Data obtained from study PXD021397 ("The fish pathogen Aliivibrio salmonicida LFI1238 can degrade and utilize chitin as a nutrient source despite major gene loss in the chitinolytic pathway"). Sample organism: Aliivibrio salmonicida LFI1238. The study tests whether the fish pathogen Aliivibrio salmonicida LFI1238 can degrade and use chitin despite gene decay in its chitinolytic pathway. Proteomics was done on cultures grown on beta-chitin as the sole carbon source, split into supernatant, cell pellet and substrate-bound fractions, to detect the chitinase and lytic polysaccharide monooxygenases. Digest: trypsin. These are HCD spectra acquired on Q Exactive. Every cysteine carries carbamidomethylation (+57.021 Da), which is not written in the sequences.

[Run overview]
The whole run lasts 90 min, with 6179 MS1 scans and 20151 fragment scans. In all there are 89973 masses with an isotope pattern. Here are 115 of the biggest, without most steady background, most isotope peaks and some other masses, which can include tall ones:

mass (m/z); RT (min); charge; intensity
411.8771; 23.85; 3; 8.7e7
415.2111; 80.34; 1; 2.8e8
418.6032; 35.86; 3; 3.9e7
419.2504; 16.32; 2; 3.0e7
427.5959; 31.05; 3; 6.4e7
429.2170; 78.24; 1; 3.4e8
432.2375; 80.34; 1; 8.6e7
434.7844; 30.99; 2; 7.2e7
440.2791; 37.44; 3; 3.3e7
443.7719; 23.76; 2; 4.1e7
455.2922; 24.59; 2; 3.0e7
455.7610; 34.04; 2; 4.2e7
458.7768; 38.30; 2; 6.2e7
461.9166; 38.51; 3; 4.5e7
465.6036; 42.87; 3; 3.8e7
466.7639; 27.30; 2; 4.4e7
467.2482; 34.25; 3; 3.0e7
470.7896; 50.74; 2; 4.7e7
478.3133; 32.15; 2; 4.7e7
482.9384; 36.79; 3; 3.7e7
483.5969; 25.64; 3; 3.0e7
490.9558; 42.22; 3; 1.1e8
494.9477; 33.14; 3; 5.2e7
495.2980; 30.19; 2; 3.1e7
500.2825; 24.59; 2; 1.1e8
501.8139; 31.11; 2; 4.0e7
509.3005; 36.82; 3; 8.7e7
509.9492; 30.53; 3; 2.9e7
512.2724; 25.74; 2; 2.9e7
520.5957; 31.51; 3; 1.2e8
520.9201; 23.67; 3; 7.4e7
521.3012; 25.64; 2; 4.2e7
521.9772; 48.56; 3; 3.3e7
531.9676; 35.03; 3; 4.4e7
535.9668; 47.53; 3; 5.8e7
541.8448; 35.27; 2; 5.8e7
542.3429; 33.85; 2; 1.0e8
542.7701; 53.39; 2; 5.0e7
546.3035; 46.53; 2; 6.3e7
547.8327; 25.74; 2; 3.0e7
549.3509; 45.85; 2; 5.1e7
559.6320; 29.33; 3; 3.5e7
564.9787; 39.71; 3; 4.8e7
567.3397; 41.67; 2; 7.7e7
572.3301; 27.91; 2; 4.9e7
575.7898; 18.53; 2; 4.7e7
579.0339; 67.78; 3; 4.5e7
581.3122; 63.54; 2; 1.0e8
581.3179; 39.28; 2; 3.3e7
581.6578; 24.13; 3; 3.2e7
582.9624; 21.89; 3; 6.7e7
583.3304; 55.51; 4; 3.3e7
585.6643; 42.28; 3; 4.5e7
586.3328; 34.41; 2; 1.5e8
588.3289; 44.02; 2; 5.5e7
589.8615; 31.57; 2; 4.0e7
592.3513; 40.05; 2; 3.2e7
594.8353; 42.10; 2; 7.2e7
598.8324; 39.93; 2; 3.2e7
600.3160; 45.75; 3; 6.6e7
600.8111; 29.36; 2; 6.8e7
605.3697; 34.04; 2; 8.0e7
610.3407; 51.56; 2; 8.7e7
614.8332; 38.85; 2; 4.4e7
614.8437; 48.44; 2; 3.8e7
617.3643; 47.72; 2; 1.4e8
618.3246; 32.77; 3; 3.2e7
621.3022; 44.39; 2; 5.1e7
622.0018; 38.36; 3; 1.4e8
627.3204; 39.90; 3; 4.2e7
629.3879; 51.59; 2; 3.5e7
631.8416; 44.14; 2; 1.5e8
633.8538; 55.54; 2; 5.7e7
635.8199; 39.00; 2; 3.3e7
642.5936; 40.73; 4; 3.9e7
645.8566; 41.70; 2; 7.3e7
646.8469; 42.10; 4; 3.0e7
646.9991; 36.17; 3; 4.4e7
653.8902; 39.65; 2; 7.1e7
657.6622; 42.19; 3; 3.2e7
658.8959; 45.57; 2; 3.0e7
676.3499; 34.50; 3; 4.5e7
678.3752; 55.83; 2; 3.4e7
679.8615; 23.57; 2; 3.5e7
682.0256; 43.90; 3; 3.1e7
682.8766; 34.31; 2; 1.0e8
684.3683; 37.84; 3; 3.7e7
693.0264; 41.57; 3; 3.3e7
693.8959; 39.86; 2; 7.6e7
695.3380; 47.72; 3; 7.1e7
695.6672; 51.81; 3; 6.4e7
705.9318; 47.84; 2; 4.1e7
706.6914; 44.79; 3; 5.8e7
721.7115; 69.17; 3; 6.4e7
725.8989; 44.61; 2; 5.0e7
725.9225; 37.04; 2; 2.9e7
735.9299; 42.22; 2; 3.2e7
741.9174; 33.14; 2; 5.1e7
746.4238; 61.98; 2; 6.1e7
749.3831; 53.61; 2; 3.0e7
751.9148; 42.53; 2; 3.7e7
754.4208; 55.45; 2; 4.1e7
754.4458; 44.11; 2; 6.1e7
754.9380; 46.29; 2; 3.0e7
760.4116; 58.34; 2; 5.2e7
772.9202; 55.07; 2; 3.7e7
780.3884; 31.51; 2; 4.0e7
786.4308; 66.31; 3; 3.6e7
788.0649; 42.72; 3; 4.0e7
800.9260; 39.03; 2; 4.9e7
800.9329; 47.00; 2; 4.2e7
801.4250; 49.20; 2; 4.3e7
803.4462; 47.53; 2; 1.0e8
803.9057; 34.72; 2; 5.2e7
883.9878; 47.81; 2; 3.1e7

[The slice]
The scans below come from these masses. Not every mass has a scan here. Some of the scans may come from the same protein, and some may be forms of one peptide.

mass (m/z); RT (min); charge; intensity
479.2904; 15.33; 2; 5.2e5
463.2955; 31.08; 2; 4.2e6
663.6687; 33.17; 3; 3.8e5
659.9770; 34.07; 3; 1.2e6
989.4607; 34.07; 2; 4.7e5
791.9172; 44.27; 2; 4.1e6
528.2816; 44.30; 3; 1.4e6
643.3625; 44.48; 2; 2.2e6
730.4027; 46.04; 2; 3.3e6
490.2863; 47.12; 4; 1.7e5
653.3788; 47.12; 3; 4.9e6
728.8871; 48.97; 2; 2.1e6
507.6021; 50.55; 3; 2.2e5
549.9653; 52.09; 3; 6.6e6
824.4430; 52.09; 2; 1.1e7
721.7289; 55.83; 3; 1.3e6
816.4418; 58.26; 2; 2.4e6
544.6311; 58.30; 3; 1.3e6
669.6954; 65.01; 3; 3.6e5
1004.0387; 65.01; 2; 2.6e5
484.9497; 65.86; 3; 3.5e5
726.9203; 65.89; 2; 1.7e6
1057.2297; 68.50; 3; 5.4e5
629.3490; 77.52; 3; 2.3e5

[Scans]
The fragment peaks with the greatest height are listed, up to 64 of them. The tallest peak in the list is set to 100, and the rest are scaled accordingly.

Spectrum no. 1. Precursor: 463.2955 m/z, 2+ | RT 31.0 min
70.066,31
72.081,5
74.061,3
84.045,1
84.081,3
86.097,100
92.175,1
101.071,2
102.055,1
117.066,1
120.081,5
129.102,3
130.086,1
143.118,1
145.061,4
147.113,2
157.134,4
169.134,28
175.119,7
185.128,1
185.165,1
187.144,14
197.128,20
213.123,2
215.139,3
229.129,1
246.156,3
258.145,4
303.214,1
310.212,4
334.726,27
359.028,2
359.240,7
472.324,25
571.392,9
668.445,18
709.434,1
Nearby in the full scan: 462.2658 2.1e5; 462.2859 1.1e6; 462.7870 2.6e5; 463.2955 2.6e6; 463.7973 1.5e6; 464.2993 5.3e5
Likeliest peptide: SGLPVIIAR - high, 99%
Fragment assignments: 70.066 (immonium P), 72.081 (immonium V), 86.097 (immonium L/I), 117.066 (a2+), 145.061 (b2+), 157.134 (internal IA-CO), 169.134 (internal PV-CO), 175.119 (y1+), 185.128 (internal IA), 197.128 (internal PV), 229.129 (y2-NH3+), 246.156 (y2+), 258.145 (b3+), 310.212 (internal LPV), 334.726 (y6++), 359.240 (y3+), 472.324 (y4+), 571.392 (y5+), 668.445 (y6+)

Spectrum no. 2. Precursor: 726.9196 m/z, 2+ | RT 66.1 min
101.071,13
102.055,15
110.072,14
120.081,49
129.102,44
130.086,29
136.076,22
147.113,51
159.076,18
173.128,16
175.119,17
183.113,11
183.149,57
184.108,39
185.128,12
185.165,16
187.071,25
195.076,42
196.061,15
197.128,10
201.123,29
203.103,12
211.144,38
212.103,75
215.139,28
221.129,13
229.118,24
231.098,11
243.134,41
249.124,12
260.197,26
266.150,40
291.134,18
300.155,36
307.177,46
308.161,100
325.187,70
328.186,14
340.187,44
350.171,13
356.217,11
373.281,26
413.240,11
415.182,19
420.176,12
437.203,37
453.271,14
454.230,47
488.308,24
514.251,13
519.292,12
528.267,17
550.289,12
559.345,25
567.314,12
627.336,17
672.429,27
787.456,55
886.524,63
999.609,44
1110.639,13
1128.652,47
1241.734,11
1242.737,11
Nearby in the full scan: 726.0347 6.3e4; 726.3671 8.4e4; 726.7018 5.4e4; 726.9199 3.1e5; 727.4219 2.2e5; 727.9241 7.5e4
Likeliest peptide: NPLELVDIADLLK - high, 99%
Fragment assignments: 102.055 (immonium E), 129.102 (y1-H2O+), 130.086 (y1-NH3+), 147.113 (y1+), 159.076 (internal AD-CO), 183.149 (internal PL-CO), 184.108 (a2+), 185.128 (internal IA), 187.071 (internal AD), 195.076 (b2-NH3+), 201.123 (internal DI-CO), 211.144 (internal PL), 212.103 (b2+), 215.139 (internal LE-CO), 229.118 (internal DI), 243.134 (internal LE), 260.197 (y2+), 300.155 (internal DIA), 307.177 (b3-H2O+), 308.161 (b3-NH3+), 325.187 (b3+), 328.186 (internal LVD), 340.187 (internal PLE), 356.217 (internal LEL), 373.281 (y3+), 413.240 (internal IADL), 415.182 (internal DIAD), 437.203 (b4-NH3+), 453.271 (internal PLEL), 454.230 (b4+), 488.308 (y4+), 550.289 (b5-NH3+), 559.345 (y5+), 567.314 (b5+), 672.429 (y6+), 787.456 (y7+), 886.524 (y8+), 999.609 (y9+), 1110.639 (y10-H2O+), 1128.652 (y10+), 1241.734 (y11+), 1242.737 (y11+ isotope)

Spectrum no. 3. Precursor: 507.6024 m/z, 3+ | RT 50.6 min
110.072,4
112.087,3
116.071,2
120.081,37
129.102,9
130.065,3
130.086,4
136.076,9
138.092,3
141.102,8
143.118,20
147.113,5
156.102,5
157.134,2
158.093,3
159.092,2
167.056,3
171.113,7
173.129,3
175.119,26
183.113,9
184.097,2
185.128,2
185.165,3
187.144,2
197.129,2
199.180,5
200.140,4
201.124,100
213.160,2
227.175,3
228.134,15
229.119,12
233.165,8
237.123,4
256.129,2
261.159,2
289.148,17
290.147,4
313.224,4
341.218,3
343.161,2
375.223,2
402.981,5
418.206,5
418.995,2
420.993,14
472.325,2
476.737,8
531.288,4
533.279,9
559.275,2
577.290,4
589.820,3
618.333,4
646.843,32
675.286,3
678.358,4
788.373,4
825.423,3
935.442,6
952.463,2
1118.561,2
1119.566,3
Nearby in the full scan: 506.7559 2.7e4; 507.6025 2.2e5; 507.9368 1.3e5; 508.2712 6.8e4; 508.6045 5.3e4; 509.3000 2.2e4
Likeliest peptide: DLGGLIFIDMRDR - high, 99%
Fragment assignments: 112.087 (immonium R-NH3), 120.081 (immonium F), 143.118 (internal LG-CO), 158.093 (y1-NH3+), 171.113 (internal LG), 175.119 (y1+), 199.180 (internal LI-CO), 201.124 (a2+), 227.175 (internal LI), 228.134 (internal LGG), 229.119 (b2+), 233.165 (internal IF-CO), 261.159 (internal IF), 289.148 (y4++), 290.147 (y2+), 341.218 (internal LGGL), 343.161 (b4+), 476.737 (y7++), 533.279 (y8++), 559.275 (y4-H2O+), 577.290 (y4+), 589.820 (y9++), 618.333 (y10++), 646.843 (y11++), 675.286 (y5-NH3+), 788.373 (y6-NH3+), 935.442 (y7-NH3+), 952.463 (y7+)

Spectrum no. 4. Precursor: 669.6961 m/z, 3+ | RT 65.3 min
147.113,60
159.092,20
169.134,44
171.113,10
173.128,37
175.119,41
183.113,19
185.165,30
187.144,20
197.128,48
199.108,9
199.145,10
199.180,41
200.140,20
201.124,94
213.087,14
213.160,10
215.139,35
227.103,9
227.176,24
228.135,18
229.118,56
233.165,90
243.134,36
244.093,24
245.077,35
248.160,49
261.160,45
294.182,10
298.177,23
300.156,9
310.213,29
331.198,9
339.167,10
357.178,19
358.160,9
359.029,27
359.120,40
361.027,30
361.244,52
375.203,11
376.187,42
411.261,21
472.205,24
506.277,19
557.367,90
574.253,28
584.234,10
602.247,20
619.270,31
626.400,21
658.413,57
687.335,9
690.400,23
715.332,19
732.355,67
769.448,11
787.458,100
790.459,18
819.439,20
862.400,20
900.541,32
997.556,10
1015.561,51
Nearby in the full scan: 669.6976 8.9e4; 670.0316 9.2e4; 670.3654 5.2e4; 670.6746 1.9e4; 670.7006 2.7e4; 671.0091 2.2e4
Likeliest peptide: FLDENLFLDIETPVLTK - high, 99%
Fragment assignments: 147.113 (y1+), 169.134 (internal PV-CO), 171.113 (internal TP-CO), 185.165 (internal VL-CO), 187.144 (internal LT-CO), 197.128 (internal PV), 199.108 (internal TP), 200.140 (internal NL-CO), 201.124 (internal LD-CO), 213.160 (internal VL), 215.139 (internal LT), 228.135 (internal NL), 229.118 (internal LD), 233.165 (a2+), 243.134 (internal IE), 244.093 (internal EN), 245.077 (internal DE), 248.160 (y2+), 261.160 (b2+), 298.177 (internal TPV), 310.213 (internal PVL), 339.167 (internal ENL-H2O), 357.178 (internal ENL), 358.160 (internal LDE), 359.120 (internal DEN), 361.244 (y3+), 375.203 (internal NLF), 376.187 (b3+), 411.261 (internal TPVL), 472.205 (internal LDEN), 557.367 (y5+), 602.247 (b5-NH3+), 619.270 (b5+), 658.413 (y6+), 715.332 (b6-NH3+), 732.355 (b6+), 769.448 (y7-H2O+), 787.458 (y7+), 862.400 (b7-NH3+), 900.541 (y8+), 997.556 (y9-H2O+), 1015.561 (y9+)

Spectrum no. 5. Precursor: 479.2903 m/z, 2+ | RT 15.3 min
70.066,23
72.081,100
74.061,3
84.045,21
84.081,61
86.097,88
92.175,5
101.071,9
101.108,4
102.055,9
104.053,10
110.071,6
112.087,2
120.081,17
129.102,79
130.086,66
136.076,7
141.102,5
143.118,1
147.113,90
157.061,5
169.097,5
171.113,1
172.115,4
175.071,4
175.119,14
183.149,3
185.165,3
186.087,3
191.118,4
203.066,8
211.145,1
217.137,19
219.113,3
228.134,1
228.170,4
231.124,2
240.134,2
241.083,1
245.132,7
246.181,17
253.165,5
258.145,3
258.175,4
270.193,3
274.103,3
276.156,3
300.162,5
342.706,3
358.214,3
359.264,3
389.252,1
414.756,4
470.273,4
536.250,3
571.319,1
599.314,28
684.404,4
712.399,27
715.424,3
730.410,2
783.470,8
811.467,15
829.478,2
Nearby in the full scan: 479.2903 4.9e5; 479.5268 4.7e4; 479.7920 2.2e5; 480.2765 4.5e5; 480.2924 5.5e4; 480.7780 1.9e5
Likeliest peptide: IRAEELVK - high, 99%
Fragment assignments: 72.081 (immonium V), 84.045 (immonium E-H2O), 84.081 (immonium K-NH3), 86.097 (immonium L/I), 101.108 (immonium K), 102.055 (immonium E), 112.087 (immonium R-NH3), 129.102 (y1-H2O+), 130.086 (y1-NH3+), 147.113 (y1+), 228.170 (y2-H2O+), 246.181 (y2+), 253.165 (b2-NH3+), 270.193 (b2+), 300.162 (b5++), 359.264 (y3+), 470.273 (b4+), 571.319 (a5+), 599.314 (b5+), 684.404 (a6+), 712.399 (b6+), 783.470 (a7+), 811.467 (b7+)

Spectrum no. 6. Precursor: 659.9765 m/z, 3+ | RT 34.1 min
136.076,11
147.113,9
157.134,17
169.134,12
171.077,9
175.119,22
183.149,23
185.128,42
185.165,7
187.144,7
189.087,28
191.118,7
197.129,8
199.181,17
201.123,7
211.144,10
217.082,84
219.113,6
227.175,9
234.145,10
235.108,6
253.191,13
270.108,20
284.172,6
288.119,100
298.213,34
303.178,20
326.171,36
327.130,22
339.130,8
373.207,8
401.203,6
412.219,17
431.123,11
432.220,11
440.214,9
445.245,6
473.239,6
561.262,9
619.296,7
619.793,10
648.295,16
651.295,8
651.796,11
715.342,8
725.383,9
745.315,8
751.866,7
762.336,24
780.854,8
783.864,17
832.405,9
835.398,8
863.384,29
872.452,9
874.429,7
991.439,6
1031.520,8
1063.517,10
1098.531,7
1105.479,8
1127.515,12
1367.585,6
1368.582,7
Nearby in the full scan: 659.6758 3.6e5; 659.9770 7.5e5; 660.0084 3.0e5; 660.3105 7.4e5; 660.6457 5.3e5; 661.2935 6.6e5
Likeliest peptide: SEALPLDFNQTNSEEQR - high, 99%
Fragment assignments: 157.134 (internal AL-CO), 175.119 (y1+), 183.149 (internal LP-CO), 185.128 (internal AL), 189.087 (a2+), 211.144 (internal LP), 217.082 (b2+), 270.108 (b3-H2O+), 288.119 (b3+), 303.178 (y2+), 326.171 (internal PLD), 373.207 (a4+), 401.203 (b4+), 432.220 (y3+), 473.239 (internal PLDF), 561.262 (y4+), 648.295 (y5+), 715.342 (internal PLDFNQ), 745.315 (y6-NH3+), 762.336 (y6+), 780.854 (y13-NH3++), 863.384 (y7+), 991.439 (y8+), 1105.479 (y9+), 1367.585 (y11+), 1368.582 (y11+ isotope)

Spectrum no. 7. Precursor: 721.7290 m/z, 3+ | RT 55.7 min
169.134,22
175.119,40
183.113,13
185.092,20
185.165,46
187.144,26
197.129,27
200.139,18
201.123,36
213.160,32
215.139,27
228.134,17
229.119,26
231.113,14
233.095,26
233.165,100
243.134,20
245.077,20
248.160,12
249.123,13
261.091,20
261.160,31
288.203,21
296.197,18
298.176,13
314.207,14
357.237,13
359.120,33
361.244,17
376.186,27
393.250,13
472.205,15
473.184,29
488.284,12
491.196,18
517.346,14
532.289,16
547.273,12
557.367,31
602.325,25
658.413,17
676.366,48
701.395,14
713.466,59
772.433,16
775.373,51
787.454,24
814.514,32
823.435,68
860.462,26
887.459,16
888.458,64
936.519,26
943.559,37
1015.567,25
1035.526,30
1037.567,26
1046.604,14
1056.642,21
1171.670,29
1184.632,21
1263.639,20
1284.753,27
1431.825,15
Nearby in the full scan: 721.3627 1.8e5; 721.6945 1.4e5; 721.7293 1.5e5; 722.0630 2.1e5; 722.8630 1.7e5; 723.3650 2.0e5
Against scan 4, this peptide measures about 156.10 Da heavier. Recurring here: scan 4's y2+, y3+, y5+, y6+, y7+ and y9+. Shifted by that mass: that scan's b3+ to 532.289 (b4+ here), b5+ to 775.373 (b6+ here), b6+ to 888.458 (b7+ here).
Likeliest peptide: RFLDENLFLDIETPVLTK - high, 99%
Fragment assignments: 248.160 (y2+), 361.244 (y3+), 532.289 (b4+), 557.367 (y5+), 658.413 (y6+), 775.373 (b6+), 787.454 (y7+), 860.462 (a7+), 888.458 (b7+), 1015.567 (y9+), 1035.526 (b8+), 1263.639 (b10+)

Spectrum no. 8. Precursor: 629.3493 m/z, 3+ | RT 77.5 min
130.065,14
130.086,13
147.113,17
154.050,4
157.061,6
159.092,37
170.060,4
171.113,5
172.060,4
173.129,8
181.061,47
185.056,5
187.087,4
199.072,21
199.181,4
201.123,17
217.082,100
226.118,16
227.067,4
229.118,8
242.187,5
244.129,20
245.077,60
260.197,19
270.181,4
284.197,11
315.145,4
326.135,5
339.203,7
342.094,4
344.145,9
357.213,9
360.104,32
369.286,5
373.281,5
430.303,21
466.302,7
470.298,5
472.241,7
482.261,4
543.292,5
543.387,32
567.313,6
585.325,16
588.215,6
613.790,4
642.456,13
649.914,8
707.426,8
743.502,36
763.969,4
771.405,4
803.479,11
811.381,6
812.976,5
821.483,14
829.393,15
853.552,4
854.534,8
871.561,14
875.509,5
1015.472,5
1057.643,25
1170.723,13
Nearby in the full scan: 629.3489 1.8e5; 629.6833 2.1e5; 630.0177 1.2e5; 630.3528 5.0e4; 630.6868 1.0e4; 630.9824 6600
Likeliest peptide: DEDLDKLWQTVLGLIK - high, 99%
Fragment assignments: 130.086 (y1-NH3+), 147.113 (y1+), 159.092 (immonium W), 171.113 (internal LG), 173.129 (internal TV-CO), 201.123 (internal TV), 217.082 (a2+), 227.067 (b2-H2O+), 229.118 (internal DL), 242.187 (y2-H2O+), 244.129 (internal DK), 245.077 (b2+), 260.197 (y2+), 270.181 (internal VLG), 284.197 (internal LGL), 315.145 (internal WQ), 342.094 (b3-H2O+), 344.145 (internal DLD), 357.213 (internal LDK), 360.104 (b3+), 373.281 (y3+), 430.303 (y4+), 470.298 (internal LDKL), 472.241 (internal DLDK), 543.292 (internal DKLW), 543.387 (y5+), 588.215 (b5+), 613.790 (b10-H2O++), 642.456 (y6+), 649.914 (y11++), 707.426 (y12++), 743.502 (y7+), 763.969 (y13++), 811.381 (b7-H2O+), 812.976 (y14-NH3++), 821.483 (y14++), 829.393 (b7+), 853.552 (y8-H2O+), 854.534 (y8-NH3+), 871.561 (y8+), 1015.472 (b8+), 1057.643 (y9+), 1170.723 (y10+)

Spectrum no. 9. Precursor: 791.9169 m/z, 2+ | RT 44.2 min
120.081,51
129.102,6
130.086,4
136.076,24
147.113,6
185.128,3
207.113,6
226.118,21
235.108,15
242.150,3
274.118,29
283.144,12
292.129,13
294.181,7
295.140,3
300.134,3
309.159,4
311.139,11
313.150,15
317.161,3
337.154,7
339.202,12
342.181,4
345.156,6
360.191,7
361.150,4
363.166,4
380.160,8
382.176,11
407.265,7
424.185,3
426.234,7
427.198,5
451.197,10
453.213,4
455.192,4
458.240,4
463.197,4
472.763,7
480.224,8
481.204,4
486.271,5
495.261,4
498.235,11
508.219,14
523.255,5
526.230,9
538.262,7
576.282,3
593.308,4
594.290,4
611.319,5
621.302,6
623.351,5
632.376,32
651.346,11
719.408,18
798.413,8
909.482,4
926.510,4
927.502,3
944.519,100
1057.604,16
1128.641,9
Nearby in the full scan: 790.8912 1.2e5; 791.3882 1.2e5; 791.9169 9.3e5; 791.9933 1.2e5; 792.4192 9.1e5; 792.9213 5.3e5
Likeliest peptide: GSFYALPQSPQLFK - high, 99%
Fragment assignments: 120.081 (immonium F), 129.102 (y1-H2O+), 130.086 (y1-NH3+), 136.076 (immonium Y), 147.113 (y1+), 185.128 (internal AL), 207.113 (internal SF-CO), 226.118 (internal PQ), 235.108 (internal SF), 242.150 (internal QL), 274.118 (b3-H2O+), 283.144 (internal FY-CO), 292.129 (b3+), 294.181 (y2+), 295.140 (internal PQS-H2O), 311.139 (internal FY), 313.150 (internal PQS), 339.202 (internal LPQ), 382.176 (internal FYA), 407.265 (y3+), 426.234 (internal LPQS), 427.198 (a4+), 455.192 (b4+), 472.763 (y8++), 486.271 (internal PQLF), 495.261 (internal FYAL), 498.235 (a5+), 508.219 (b5-H2O+), 526.230 (b5+), 538.262 (internal PQSPQ), 621.302 (b6-H2O+), 632.376 (y5+), 651.346 (internal PQSPQL), 719.408 (y6+), 926.510 (y8-H2O+), 944.519 (y8+), 1057.604 (y9+), 1128.641 (y10+)

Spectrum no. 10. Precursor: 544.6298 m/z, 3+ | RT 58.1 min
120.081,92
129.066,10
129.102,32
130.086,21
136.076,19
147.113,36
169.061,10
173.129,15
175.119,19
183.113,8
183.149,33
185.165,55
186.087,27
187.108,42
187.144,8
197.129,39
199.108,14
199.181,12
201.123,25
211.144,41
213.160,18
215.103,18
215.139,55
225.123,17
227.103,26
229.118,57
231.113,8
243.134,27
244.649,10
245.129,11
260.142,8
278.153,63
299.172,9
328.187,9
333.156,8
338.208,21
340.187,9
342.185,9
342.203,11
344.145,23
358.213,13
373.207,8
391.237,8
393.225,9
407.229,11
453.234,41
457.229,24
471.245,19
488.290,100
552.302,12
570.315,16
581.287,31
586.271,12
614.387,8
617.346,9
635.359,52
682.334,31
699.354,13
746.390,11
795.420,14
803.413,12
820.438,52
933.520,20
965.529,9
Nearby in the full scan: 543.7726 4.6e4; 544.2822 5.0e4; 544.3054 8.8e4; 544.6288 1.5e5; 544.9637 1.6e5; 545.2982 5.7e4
Likeliest peptide: ELLDVELGQFPIMK - high, 99%
Fragment assignments: 120.081 (immonium F), 129.102 (y1-H2O+), 130.086 (y1-NH3+), 147.113 (y1+), 183.149 (internal PI-CO), 186.087 (internal GQ), 187.108 (internal DV-CO), 201.123 (internal LD-CO), 211.144 (internal PI), 215.103 (internal DV), 215.139 (a2+), 225.123 (b2-H2O+), 229.118 (internal LD), 243.134 (b2+), 244.649 (y4++), 245.129 (internal FP), 260.142 (y2-H2O+), 278.153 (y2+), 299.172 (internal LGQ), 328.187 (internal LDV), 333.156 (internal GQF), 338.208 (b3-H2O+), 342.185 (internal PIM), 342.203 (internal LLD), 344.145 (internal DVE), 358.213 (internal FPI), 391.237 (y3+), 453.234 (b4-H2O+), 457.229 (internal LDVE), 471.245 (b4+), 488.290 (y4+), 552.302 (b5-H2O+), 570.315 (b5+), 635.359 (y5+), 699.354 (b6+), 746.390 (y6-NH3+), 803.413 (y7-NH3+), 820.438 (y7+), 933.520 (y8+)

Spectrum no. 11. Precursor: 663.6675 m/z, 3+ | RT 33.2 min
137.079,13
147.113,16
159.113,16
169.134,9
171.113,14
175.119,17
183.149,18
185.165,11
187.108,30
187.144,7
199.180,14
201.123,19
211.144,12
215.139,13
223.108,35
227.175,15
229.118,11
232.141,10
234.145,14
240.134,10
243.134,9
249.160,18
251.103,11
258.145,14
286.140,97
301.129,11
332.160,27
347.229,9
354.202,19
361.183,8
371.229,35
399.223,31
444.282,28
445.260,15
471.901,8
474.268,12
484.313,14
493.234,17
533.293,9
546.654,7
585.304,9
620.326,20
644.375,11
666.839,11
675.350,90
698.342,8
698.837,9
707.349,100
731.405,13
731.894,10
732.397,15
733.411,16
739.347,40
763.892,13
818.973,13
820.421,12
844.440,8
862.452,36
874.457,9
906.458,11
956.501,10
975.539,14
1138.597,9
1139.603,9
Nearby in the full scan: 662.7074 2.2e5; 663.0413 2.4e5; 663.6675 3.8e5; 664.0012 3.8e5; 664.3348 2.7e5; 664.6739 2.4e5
Likeliest peptide: LGDLLPM[+15.9949]M[+15.9949]GLNIEDRNR - fairly high, 90%
Fragment assignments: 171.113 (b2+), 175.119 (y1+), 258.145 (a3+), 286.140 (b3+), 371.229 (a4+), 399.223 (b4+), 445.260 (y3+), 707.349 (y12-CH4SO++), 739.347 (y12++)
Looks chimeric with: SYPDHSIISEESGLIEGR [z=3] - 232.141 (y2+), 251.103 (b2+), 361.183 (y3+), 474.268 (y4+), 644.375 (y6+), 731.405 (y7+)

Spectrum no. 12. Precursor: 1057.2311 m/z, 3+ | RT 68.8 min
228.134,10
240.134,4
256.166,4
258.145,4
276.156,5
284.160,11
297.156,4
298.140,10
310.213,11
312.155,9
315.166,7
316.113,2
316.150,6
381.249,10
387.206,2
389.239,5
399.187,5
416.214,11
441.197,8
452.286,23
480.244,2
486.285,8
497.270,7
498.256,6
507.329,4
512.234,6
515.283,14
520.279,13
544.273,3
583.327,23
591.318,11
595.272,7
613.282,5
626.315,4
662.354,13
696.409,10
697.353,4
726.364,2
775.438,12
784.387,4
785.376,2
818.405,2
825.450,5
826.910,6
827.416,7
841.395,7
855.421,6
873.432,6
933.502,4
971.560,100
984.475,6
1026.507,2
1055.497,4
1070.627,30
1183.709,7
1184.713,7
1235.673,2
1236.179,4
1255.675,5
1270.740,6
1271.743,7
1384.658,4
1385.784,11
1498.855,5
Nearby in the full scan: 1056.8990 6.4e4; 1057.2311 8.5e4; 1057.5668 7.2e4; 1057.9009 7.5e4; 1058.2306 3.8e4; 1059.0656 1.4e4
Likeliest peptide: TSINVTDAAGKPVDEATLDSLVPVLAAMIEK as its M+1 isotope - high, 99%
Fragment assignments: 228.134 (internal IN), 256.166 (internal LAA), 258.145 (y2-H2O+), 276.156 (y2+), 284.160 (b3-H2O+), 297.156 (internal SIN-H2O), 298.140 (internal VTD-H2O), 310.213 (internal LVP), 312.155 (internal PVD), 315.166 (internal SIN), 316.113 (internal DEA), 316.150 (internal VTD), 381.249 (internal PVLA), 387.206 (internal LAAM), 389.239 (y3+), 399.187 (b4-NH3+), 416.214 (b4+), 441.197 (internal PVDE), 452.286 (internal PVLAA), 486.285 (y9++), 497.270 (b5-H2O+), 498.256 (b5-NH3+), 512.234 (internal PVDEA), 515.283 (b5+), 520.279 (y4+), 583.327 (internal PVLAAM), 591.318 (y5+), 613.282 (internal PVDEAT), 662.354 (y6+), 775.438 (y7+), 784.387 (b8-H2O+), 826.910 (b17-H2O++), 827.416 (b17-H2O++ isotope), 855.421 (b9-H2O+), 873.432 (b9+), 971.560 (y9+), 984.475 (b20-H2O++), 1070.627 (y10+), 1183.709 (y11+), 1184.713 (y11+ isotope), 1270.740 (y12+), 1271.743 (y12+ isotope), 1498.855 (y14+)

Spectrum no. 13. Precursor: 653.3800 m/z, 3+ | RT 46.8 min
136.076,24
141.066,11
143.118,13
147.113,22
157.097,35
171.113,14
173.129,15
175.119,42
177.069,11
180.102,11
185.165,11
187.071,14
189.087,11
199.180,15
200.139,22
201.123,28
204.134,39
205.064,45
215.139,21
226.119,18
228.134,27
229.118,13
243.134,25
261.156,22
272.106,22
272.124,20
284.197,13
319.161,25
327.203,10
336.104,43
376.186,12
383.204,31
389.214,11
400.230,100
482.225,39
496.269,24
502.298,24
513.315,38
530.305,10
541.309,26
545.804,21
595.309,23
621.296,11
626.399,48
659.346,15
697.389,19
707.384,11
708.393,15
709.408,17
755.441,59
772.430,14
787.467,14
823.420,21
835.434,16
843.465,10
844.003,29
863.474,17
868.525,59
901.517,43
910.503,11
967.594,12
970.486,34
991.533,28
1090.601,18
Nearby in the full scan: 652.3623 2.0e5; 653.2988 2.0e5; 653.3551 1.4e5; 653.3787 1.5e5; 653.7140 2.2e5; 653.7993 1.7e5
Likeliest peptide: GVDIRPPQQVLELIPGAR - high, 99%
Fragment assignments: 157.097 (b2+), 175.119 (y1+), 200.139 (internal QV-CO), 201.123 (internal DI-CO), 215.139 (internal LE-CO), 226.119 (internal PQ), 228.134 (internal QV), 229.118 (internal DI), 243.134 (internal LE), 272.124 (b3+), 383.204 (y4-NH3+), 400.230 (y4+), 496.269 (b9++), 513.315 (y5+), 541.309 (b5+), 545.804 (b10++), 626.399 (y6+), 709.408 (y13++), 755.441 (y7+), 787.467 (y14++), 844.003 (y15++), 863.474 (b8+), 868.525 (y8+), 901.517 (y16++), 967.594 (y9+), 991.533 (b9+), 1090.601 (b10+)
Looks chimeric with: M[+15.9949]GMFDIIYDGK [z=2] - 147.113 (y1+), 204.134 (y2+), 205.064 (b2+), 319.161 (y3+), 336.104 (b3+), 482.225 (y4+), 595.309 (y5+), 708.393 (y6+), 823.420 (y7+), 970.486 (y8+)

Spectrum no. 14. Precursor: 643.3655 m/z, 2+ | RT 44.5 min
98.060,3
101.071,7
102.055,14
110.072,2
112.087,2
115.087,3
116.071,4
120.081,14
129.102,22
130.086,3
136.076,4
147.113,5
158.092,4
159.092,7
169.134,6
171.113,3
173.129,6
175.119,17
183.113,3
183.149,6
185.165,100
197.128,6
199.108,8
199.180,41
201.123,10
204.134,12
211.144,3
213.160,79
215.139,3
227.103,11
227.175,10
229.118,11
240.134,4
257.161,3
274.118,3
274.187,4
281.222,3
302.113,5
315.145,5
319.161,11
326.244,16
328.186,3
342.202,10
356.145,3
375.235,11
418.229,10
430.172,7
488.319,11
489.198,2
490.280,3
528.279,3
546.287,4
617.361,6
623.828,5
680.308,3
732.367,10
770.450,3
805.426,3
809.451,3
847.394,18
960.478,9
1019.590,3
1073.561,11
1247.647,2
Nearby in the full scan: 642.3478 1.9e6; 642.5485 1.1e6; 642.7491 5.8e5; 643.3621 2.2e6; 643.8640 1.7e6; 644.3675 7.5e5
Likeliest peptide: IVLIDWQVDGK - fairly high, 90%
Fragment assignments: 101.071 (immonium Q), 129.102 (y1-H2O+), 130.086 (y1-NH3+), 147.113 (y1+), 159.092 (immonium W), 185.165 (a2+), 199.180 (internal LI-CO), 201.123 (internal ID-CO), 204.134 (y2+), 213.160 (b2+), 227.175 (internal LI), 229.118 (internal ID), 274.118 (internal DW-CO), 302.113 (internal DW), 315.145 (internal WQ), 319.161 (y3+), 326.244 (b3+), 342.202 (internal LID), 418.229 (y4+), 430.172 (internal DWQ), 528.279 (y5-H2O+), 546.287 (y5+), 732.367 (y6+), 847.394 (y7+), 960.478 (y8+), 1073.561 (y9+)

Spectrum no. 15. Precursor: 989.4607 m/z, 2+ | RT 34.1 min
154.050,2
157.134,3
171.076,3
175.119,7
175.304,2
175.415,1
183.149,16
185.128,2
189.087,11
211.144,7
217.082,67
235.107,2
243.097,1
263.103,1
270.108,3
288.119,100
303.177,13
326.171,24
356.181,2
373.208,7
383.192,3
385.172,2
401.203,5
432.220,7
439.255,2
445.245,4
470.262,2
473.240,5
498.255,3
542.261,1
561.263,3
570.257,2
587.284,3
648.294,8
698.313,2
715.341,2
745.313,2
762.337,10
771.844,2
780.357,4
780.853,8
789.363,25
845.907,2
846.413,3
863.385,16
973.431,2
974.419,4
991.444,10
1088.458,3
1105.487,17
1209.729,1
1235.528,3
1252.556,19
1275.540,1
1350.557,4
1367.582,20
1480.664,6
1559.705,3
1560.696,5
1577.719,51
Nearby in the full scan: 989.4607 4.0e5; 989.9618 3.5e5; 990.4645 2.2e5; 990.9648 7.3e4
The same neutral mass as scan 6, in a different charge state and at about the same time. Shared peaks include scan 6's y3+, y4+, y5+, y6+, y7+, y8+, y9+ and y11+.
Likeliest peptide: SEALPLDFNQTNSEEQR - high, 99%
Fragment assignments: 157.134 (internal AL-CO), 175.119 (y1+), 183.149 (internal LP-CO), 185.128 (internal AL), 189.087 (a2+), 211.144 (internal LP), 217.082 (b2+), 235.107 (internal DF-CO), 263.103 (internal DF), 270.108 (b3-H2O+), 288.119 (b3+), 303.177 (y2+), 326.171 (internal PLD), 373.208 (a4+), 383.192 (b4-H2O+), 401.203 (b4+), 432.220 (y3+), 439.255 (internal LPLD), 470.262 (a5+), 473.240 (internal PLDF), 498.255 (b5+), 561.263 (y4+), 587.284 (internal PLDFN), 648.294 (y5+), 715.341 (internal PLDFNQ), 745.313 (y6-NH3+), 762.337 (y6+), 780.357 (y13-H2O++), 780.853 (y13-NH3++), 789.363 (y13++), 845.907 (y14++), 846.413 (y14++ isotope), 863.385 (y7+), 973.431 (y8-H2O+), 974.419 (y8-NH3+), 991.444 (y8+), 1088.458 (y9-NH3+), 1105.487 (y9+), 1235.528 (y10-NH3+), 1252.556 (y10+), 1350.557 (y11-NH3+), 1367.582 (y11+), 1480.664 (y12+), 1559.705 (y13-H2O+), 1560.696 (y13-NH3+), 1577.719 (y13+)

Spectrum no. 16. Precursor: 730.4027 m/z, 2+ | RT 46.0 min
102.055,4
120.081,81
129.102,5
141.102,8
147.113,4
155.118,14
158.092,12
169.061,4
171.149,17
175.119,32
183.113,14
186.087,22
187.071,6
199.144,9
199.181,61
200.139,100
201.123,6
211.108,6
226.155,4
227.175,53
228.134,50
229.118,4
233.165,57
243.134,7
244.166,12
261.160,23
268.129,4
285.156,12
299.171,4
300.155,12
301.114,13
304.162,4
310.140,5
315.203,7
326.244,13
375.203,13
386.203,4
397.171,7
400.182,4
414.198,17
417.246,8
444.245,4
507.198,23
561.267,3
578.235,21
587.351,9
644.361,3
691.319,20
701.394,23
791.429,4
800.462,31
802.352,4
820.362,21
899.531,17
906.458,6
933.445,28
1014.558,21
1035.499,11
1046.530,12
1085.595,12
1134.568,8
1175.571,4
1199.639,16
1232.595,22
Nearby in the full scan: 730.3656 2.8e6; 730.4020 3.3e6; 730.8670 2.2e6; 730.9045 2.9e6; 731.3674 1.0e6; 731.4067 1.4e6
Likeliest peptide: FLNADVVNGILER - high, 99%
Fragment assignments: 102.055 (immonium E), 120.081 (immonium F), 158.092 (y1-NH3+), 175.119 (y1+), 233.165 (a2+), 261.160 (b2+), 299.171 (internal LNA), 301.114 (internal NAD), 304.162 (y2+), 375.203 (b3+), 400.182 (internal NADV), 417.246 (y3+), 561.267 (b5+), 587.351 (y5+), 701.394 (y6+), 800.462 (y7+), 899.531 (y8+), 1014.558 (y9+), 1085.595 (y10+), 1199.639 (y11+)
Looks chimeric with: NIGEILELAGCDR [z=2] - 228.134 (b2+), 285.156 (b3+), 414.198 (b4+), 507.198 (y4+), 578.235 (y5+), 691.319 (y6+), 820.362 (y7+), 933.445 (y8+), 1046.530 (y9+), 1175.571 (y10+), 1232.595 (y11+)

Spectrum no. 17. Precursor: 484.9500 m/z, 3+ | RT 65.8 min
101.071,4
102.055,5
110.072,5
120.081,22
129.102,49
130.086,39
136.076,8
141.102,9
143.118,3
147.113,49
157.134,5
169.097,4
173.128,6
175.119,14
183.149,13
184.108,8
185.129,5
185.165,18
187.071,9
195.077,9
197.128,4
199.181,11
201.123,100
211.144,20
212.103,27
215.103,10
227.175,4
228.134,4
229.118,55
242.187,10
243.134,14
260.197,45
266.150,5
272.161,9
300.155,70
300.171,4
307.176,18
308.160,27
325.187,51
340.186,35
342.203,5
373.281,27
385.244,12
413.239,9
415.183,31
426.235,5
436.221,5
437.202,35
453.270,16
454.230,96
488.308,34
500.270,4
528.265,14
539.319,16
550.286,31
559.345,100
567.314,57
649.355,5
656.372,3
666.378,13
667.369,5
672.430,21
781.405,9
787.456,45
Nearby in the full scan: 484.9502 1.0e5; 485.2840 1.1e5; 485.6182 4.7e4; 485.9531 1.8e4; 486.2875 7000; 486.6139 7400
The same neutral mass as scan 2, in a different charge state and at about the same time. Recurring here: that scan's b5+, y1+, y2+, y3+, y4+, y5+, y6+ and y7+.
Likeliest peptide: NPLELVDIADLLK - high, 99%
Fragment assignments: 102.055 (immonium E), 129.102 (y1-H2O+), 130.086 (y1-NH3+), 147.113 (y1+), 157.134 (internal IA-CO), 183.149 (internal PL-CO), 184.108 (a2+), 185.129 (internal IA), 187.071 (internal AD), 195.077 (b2-NH3+), 199.181 (internal LL-CO), 201.123 (internal DI-CO), 211.144 (internal PL), 212.103 (b2+), 215.103 (internal VD), 227.175 (internal LL), 229.118 (internal DI), 242.187 (y2-H2O+), 243.134 (internal LE), 260.197 (y2+), 300.155 (internal DIA), 307.176 (b3-H2O+), 308.160 (b3-NH3+), 325.187 (b3+), 340.186 (internal PLE), 342.203 (internal ELV), 373.281 (y3+), 413.239 (internal IADL), 415.183 (internal DIAD), 426.235 (a4+), 436.221 (b4-H2O+), 437.202 (b4-NH3+), 453.270 (internal PLEL), 454.230 (b4+), 488.308 (y4+), 539.319 (a5+), 550.286 (b5-NH3+), 559.345 (y5+), 567.314 (b5+), 649.355 (b6-NH3+), 666.378 (b6+), 667.369 (internal PLELVD), 672.430 (y6+), 781.405 (b7+), 787.456 (y7+)

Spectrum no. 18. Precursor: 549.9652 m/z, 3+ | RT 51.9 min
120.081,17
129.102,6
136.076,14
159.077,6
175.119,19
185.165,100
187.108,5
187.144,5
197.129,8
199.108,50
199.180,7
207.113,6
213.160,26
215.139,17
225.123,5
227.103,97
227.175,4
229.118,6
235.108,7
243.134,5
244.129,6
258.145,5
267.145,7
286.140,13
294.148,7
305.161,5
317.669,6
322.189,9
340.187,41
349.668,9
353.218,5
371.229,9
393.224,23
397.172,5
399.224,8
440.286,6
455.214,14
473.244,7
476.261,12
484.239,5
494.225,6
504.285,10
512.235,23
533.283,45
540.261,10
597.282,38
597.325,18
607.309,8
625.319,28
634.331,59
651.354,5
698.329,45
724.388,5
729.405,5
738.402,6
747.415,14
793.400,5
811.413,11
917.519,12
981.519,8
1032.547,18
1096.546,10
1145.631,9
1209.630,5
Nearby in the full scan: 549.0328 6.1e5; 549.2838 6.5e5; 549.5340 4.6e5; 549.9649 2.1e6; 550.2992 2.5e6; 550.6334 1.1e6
Compared with scan 10, this peptide measures about 16.01 Da heavier. The peaks in common include scan 10's b2+. Shifted by that mass: scan 10's y4+ to 504.285, y5+ to 651.354.
Likeliest peptide: ELLDVELGQFPIM[+15.9949]K - fairly high, 90%
Fragment assignments: 120.081 (immonium F), 129.102 (y1-H2O+), 215.139 (a2+), 225.123 (b2-H2O+), 243.134 (b2+), 244.129 (y4-NH3++), 294.148 (y2+), 317.669 (y5-NH3++), 440.286 (y4-CH4SO+), 504.285 (y4+), 634.331 (y5-NH3+), 651.354 (y5+)

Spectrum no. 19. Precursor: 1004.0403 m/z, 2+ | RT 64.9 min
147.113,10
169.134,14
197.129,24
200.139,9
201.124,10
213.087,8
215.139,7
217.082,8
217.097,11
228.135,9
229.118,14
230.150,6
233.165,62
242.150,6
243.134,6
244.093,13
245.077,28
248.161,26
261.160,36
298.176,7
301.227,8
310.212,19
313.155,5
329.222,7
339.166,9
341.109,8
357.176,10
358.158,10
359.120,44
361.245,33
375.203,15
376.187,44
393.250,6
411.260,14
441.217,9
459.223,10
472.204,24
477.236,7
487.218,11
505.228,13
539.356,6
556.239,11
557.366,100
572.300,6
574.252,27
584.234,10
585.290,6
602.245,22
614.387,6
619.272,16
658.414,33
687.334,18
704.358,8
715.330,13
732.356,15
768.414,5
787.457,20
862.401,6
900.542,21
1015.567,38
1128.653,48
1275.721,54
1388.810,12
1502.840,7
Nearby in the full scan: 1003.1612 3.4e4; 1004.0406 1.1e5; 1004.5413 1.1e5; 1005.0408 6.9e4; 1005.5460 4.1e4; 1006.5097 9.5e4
The same neutral mass as scan 4, at another charge and at about the same time. Shared peaks include that scan's y1+, y2+, y3+, y5+, y6+, y7+, y8+ and y9+.
Likeliest peptide: FLDENLFLDIETPVLTK - high, 99%
Fragment assignments: 147.113 (y1+), 169.134 (internal PV-CO), 197.129 (internal PV), 200.139 (internal NL-CO), 201.124 (internal LD-CO), 215.139 (internal LT), 217.082 (internal DE-CO), 228.135 (internal NL), 229.118 (internal LD), 230.150 (y2-H2O+), 233.165 (a2+), 243.134 (internal IE), 244.093 (internal EN), 245.077 (internal DE), 248.161 (y2+), 261.160 (b2+), 298.176 (internal TPV), 310.212 (internal PVL), 339.166 (internal ENL-H2O), 341.109 (internal DEN-H2O), 357.176 (internal ENL), 359.120 (internal DEN), 361.245 (y3+), 375.203 (internal NLF), 376.187 (b3+), 411.260 (internal TPVL), 472.204 (internal LDEN), 477.236 (a4+), 487.218 (b4-H2O+), 505.228 (b4+), 539.356 (y5-H2O+), 557.366 (y5+), 602.245 (b5-NH3+), 619.272 (b5+), 658.414 (y6+), 704.358 (a6+), 715.330 (b6-NH3+), 732.356 (b6+), 787.457 (y7+), 862.401 (b7-NH3+), 900.542 (y8+), 1015.567 (y9+), 1128.653 (y10+), 1275.721 (y11+), 1388.810 (y12+), 1502.840 (y13+)

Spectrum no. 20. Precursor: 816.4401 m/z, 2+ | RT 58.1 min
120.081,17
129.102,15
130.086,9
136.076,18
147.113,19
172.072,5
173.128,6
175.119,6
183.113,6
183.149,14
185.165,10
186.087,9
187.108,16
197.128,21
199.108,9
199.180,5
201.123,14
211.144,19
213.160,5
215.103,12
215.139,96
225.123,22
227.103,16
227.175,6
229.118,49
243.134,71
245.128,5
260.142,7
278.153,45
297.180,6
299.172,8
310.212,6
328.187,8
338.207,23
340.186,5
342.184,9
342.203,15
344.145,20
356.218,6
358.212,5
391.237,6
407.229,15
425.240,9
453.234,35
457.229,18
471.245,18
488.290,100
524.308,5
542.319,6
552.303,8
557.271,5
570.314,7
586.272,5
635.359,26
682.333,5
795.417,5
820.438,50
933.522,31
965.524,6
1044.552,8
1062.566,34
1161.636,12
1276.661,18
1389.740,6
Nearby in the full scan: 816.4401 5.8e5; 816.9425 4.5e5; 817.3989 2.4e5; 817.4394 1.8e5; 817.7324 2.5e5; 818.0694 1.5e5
The same neutral mass as scan 10, at another charge and at about the same time. Recurring here: that scan's b5+, y1+, y2+, y3+, y4+, y5+, y7+ and y8+.
Likeliest peptide: ELLDVELGQFPIMK - high, 99%
Fragment assignments: 120.081 (immonium F), 129.102 (y1-H2O+), 130.086 (y1-NH3+), 147.113 (y1+), 183.149 (internal PI-CO), 186.087 (internal GQ), 187.108 (internal DV-CO), 199.180 (internal LL-CO), 201.123 (internal LD-CO), 211.144 (internal PI), 215.103 (internal DV), 215.139 (a2+), 225.123 (b2-H2O+), 227.175 (internal LL), 229.118 (internal LD), 243.134 (b2+), 245.128 (internal FP), 260.142 (y2-H2O+), 278.153 (y2+), 299.172 (internal LGQ), 328.187 (internal LDV), 338.207 (b3-H2O+), 342.184 (internal PIM), 342.203 (internal LLD), 344.145 (internal DVE), 356.218 (b3+), 358.212 (internal FPI), 391.237 (y3+), 453.234 (b4-H2O+), 457.229 (internal LDVE), 471.245 (b4+), 488.290 (y4+), 542.319 (a5+), 552.303 (b5-H2O+), 570.314 (b5+), 635.359 (y5+), 820.438 (y7+), 933.522 (y8+), 1044.552 (y9-H2O+), 1062.566 (y9+), 1161.636 (y10+), 1276.661 (y11+), 1389.740 (y12+)

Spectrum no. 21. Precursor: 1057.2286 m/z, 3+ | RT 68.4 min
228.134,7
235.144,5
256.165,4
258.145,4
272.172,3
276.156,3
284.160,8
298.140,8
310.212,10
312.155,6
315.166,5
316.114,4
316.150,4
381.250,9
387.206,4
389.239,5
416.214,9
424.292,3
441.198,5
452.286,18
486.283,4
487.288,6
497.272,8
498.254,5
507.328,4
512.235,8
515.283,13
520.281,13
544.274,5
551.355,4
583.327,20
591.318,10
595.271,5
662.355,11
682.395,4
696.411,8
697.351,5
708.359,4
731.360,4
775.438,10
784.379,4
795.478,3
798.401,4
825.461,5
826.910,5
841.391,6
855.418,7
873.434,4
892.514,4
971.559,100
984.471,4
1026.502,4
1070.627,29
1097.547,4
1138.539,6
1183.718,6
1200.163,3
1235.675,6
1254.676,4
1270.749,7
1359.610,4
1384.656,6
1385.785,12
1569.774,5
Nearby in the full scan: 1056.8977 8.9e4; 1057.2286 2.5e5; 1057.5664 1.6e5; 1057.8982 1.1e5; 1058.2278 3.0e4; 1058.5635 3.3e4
Likeliest peptide: TSINVTDAAGKPVDEATLDSLVPVLAAMIEK as its M+1 isotope - high, 99%
Fragment assignments: 228.134 (internal IN), 256.165 (internal LAA), 258.145 (y2-H2O+), 276.156 (y2+), 284.160 (b3-H2O+), 298.140 (internal VTD-H2O), 310.212 (internal LVP), 312.155 (internal PVD), 315.166 (internal SIN), 316.114 (internal DEA), 316.150 (internal VTD), 381.250 (internal PVLA), 387.206 (internal LAAM), 389.239 (y3+), 416.214 (b4+), 441.198 (internal PVDE), 452.286 (internal PVLAA), 486.283 (y9++), 487.288 (a5+), 497.272 (b5-H2O+), 498.254 (b5-NH3+), 512.235 (internal PVDEA), 515.283 (b5+), 520.281 (y4+), 583.327 (internal PVLAAM), 591.318 (y5+), 662.355 (y6+), 731.360 (b7+), 775.438 (y7+), 784.379 (b8-H2O+), 826.910 (b17-H2O++), 855.418 (b9-H2O+), 873.434 (b9+), 971.559 (y9+), 1070.627 (y10+), 1183.718 (y11+), 1254.676 (b13+), 1270.749 (y12+), 1385.785 (y13+), 1569.774 (b16+)

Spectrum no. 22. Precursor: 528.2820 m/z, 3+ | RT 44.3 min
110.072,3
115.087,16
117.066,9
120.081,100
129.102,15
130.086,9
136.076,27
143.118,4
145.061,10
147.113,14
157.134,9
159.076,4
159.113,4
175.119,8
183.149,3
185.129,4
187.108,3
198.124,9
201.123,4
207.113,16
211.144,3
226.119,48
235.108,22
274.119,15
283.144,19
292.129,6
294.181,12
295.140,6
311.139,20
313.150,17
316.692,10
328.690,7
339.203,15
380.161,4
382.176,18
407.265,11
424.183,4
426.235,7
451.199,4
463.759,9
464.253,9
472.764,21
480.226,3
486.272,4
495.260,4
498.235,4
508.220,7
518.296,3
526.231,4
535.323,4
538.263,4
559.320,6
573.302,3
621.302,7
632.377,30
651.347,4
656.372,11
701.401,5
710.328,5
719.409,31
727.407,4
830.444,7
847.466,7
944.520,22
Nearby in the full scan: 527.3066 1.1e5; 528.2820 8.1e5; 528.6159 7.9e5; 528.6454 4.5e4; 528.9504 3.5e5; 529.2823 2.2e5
The same neutral mass as scan 9, in a different charge state and at about the same time. Shared peaks include scan 9's b5+, y1+, y2+, y3+, y5+, y6+, y8+ and y8++.
Likeliest peptide: GSFYALPQSPQLFK - high, 99%
Fragment assignments: 117.066 (a2+), 120.081 (immonium F), 129.102 (y1-H2O+), 130.086 (y1-NH3+), 136.076 (immonium Y), 145.061 (b2+), 147.113 (y1+), 157.134 (internal AL-CO), 183.149 (internal LP-CO), 185.129 (internal AL), 198.124 (internal PQ-CO), 207.113 (internal SF-CO), 211.144 (internal LP), 226.119 (internal PQ), 235.108 (internal SF), 274.119 (b3-H2O+), 283.144 (internal FY-CO), 292.129 (b3+), 294.181 (y2+), 295.140 (internal PQS-H2O), 311.139 (internal FY), 313.150 (internal PQS), 316.692 (y5++), 339.203 (internal LPQ), 382.176 (internal FYA), 407.265 (y3+), 426.235 (internal LPQS), 463.759 (y8-H2O++), 464.253 (y8-NH3++), 472.764 (y8++), 486.272 (internal PQLF), 495.260 (internal FYAL), 498.235 (a5+), 508.220 (b5-H2O+), 518.296 (y4-NH3+), 526.231 (b5+), 535.323 (y4+), 538.263 (internal PQSPQ), 621.302 (b6-H2O+), 632.377 (y5+), 651.347 (internal PQSPQL), 701.401 (y6-H2O+), 719.409 (y6+), 830.444 (y7-NH3+), 847.466 (y7+), 944.520 (y8+)

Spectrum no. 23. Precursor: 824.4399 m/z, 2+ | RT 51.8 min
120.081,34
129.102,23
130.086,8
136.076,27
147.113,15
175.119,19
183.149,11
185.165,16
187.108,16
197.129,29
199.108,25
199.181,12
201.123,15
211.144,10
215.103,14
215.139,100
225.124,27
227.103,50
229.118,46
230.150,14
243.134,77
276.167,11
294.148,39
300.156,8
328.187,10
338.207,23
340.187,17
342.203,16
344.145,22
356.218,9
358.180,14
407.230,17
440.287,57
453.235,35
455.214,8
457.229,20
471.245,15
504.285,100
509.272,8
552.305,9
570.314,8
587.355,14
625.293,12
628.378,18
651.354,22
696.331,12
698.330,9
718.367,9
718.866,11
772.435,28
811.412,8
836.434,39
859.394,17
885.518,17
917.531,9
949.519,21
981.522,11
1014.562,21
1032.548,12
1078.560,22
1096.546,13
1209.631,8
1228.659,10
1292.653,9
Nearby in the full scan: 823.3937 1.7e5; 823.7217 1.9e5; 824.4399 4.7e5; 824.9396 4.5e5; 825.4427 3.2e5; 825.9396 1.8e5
The same neutral mass as scan 18, in a different charge state and at about the same time. Recurring here: that scan's b2+, y2+, y4+ and y5+.
Likeliest peptide: ELLDVELGQFPIM[+15.9949]K - high, 99%
Fragment assignments: 120.081 (immonium F), 129.102 (y1-H2O+), 130.086 (y1-NH3+), 147.113 (y1+), 183.149 (internal PI-CO), 187.108 (internal DV-CO), 201.123 (internal LD-CO), 211.144 (internal PI), 215.103 (internal DV), 215.139 (a2+), 225.124 (b2-H2O+), 229.118 (internal LD), 230.150 (y2-CH4SO+), 243.134 (b2+), 294.148 (y2+), 300.156 (internal ELG), 328.187 (internal LDV), 338.207 (b3-H2O+), 342.203 (internal LLD), 344.145 (internal DVE), 356.218 (b3+), 358.180 (internal PIM[+15.9949]), 407.230 (y3+), 440.287 (y4-CH4SO+), 453.235 (b4-H2O+), 457.229 (internal LDVE), 471.245 (b4+), 504.285 (y4+), 552.305 (b5-H2O+), 570.314 (b5+), 587.355 (y5-CH4SO+), 651.354 (y5+), 772.435 (y7-CH4SO+), 836.434 (y7+), 885.518 (y8-CH4SO+), 949.519 (y8+), 1014.562 (y9-CH4SO+), 1078.560 (y9+), 1228.659 (y11-CH4SO+), 1292.653 (y11+)

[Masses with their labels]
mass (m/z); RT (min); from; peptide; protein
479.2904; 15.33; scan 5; IRAEELVK; bamC
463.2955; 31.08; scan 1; SGLPVIIAR; bamC
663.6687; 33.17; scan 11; LGDLLPM[+15.9949]M[+15.9949]GLNIEDRNR; bamC
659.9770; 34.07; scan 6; SEALPLDFNQTNSEEQR; aspS
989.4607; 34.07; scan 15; SEALPLDFNQTNSEEQR; aspS
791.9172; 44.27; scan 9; GSFYALPQSPQLFK; aspS
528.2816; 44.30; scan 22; GSFYALPQSPQLFK; aspS
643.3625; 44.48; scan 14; IVLIDWQVDGK; bamC
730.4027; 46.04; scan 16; FLNADVVNGILER; aspS
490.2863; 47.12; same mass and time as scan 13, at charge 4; GVDIRPPQQVLELIPGAR; bamC
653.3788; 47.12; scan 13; GVDIRPPQQVLELIPGAR; bamC
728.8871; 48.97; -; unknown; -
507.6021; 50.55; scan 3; DLGGLIFIDMRDR; aspS
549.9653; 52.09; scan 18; ELLDVELGQFPIM[+15.9949]K; aspS
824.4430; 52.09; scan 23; ELLDVELGQFPIM[+15.9949]K; aspS
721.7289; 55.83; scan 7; RFLDENLFLDIETPVLTK; aspS
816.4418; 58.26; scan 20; ELLDVELGQFPIMK; aspS
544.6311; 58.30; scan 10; ELLDVELGQFPIMK; aspS
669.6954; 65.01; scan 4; FLDENLFLDIETPVLTK; aspS
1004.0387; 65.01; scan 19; FLDENLFLDIETPVLTK; aspS
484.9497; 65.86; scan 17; NPLELVDIADLLK; aspS
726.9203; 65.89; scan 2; NPLELVDIADLLK; aspS
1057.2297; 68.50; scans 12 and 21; TSINVTDAAGKPVDEATLDSLVPVLAAMIEK as its M+1 isotope; bamC
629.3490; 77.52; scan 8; DEDLDKLWQTVLGLIK; bamC

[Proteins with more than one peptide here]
- Scans 1, 5, 8, 11, 12, 13, 14 and 21: 7 peptides of Outer membrane protein assembly factor BamC (bamC, B6EJT1). These scans cover residues 73-90, 105-120, 169-179, 213-220, 231-239, 249-265 and 308-338 of its 350 residues.
- Scans 2, 3, 4, 6, 7, 9, 10, 15, 16, 17, 18, 19, 20, 22 and 23: 8 peptides of Aspartate--tRNA ligase (aspS, B6EGJ1). These scans cover residues 29-41, 105-121, 150-167, 185-198, 258-271, 288-300 and 371-383 of its 591 residues.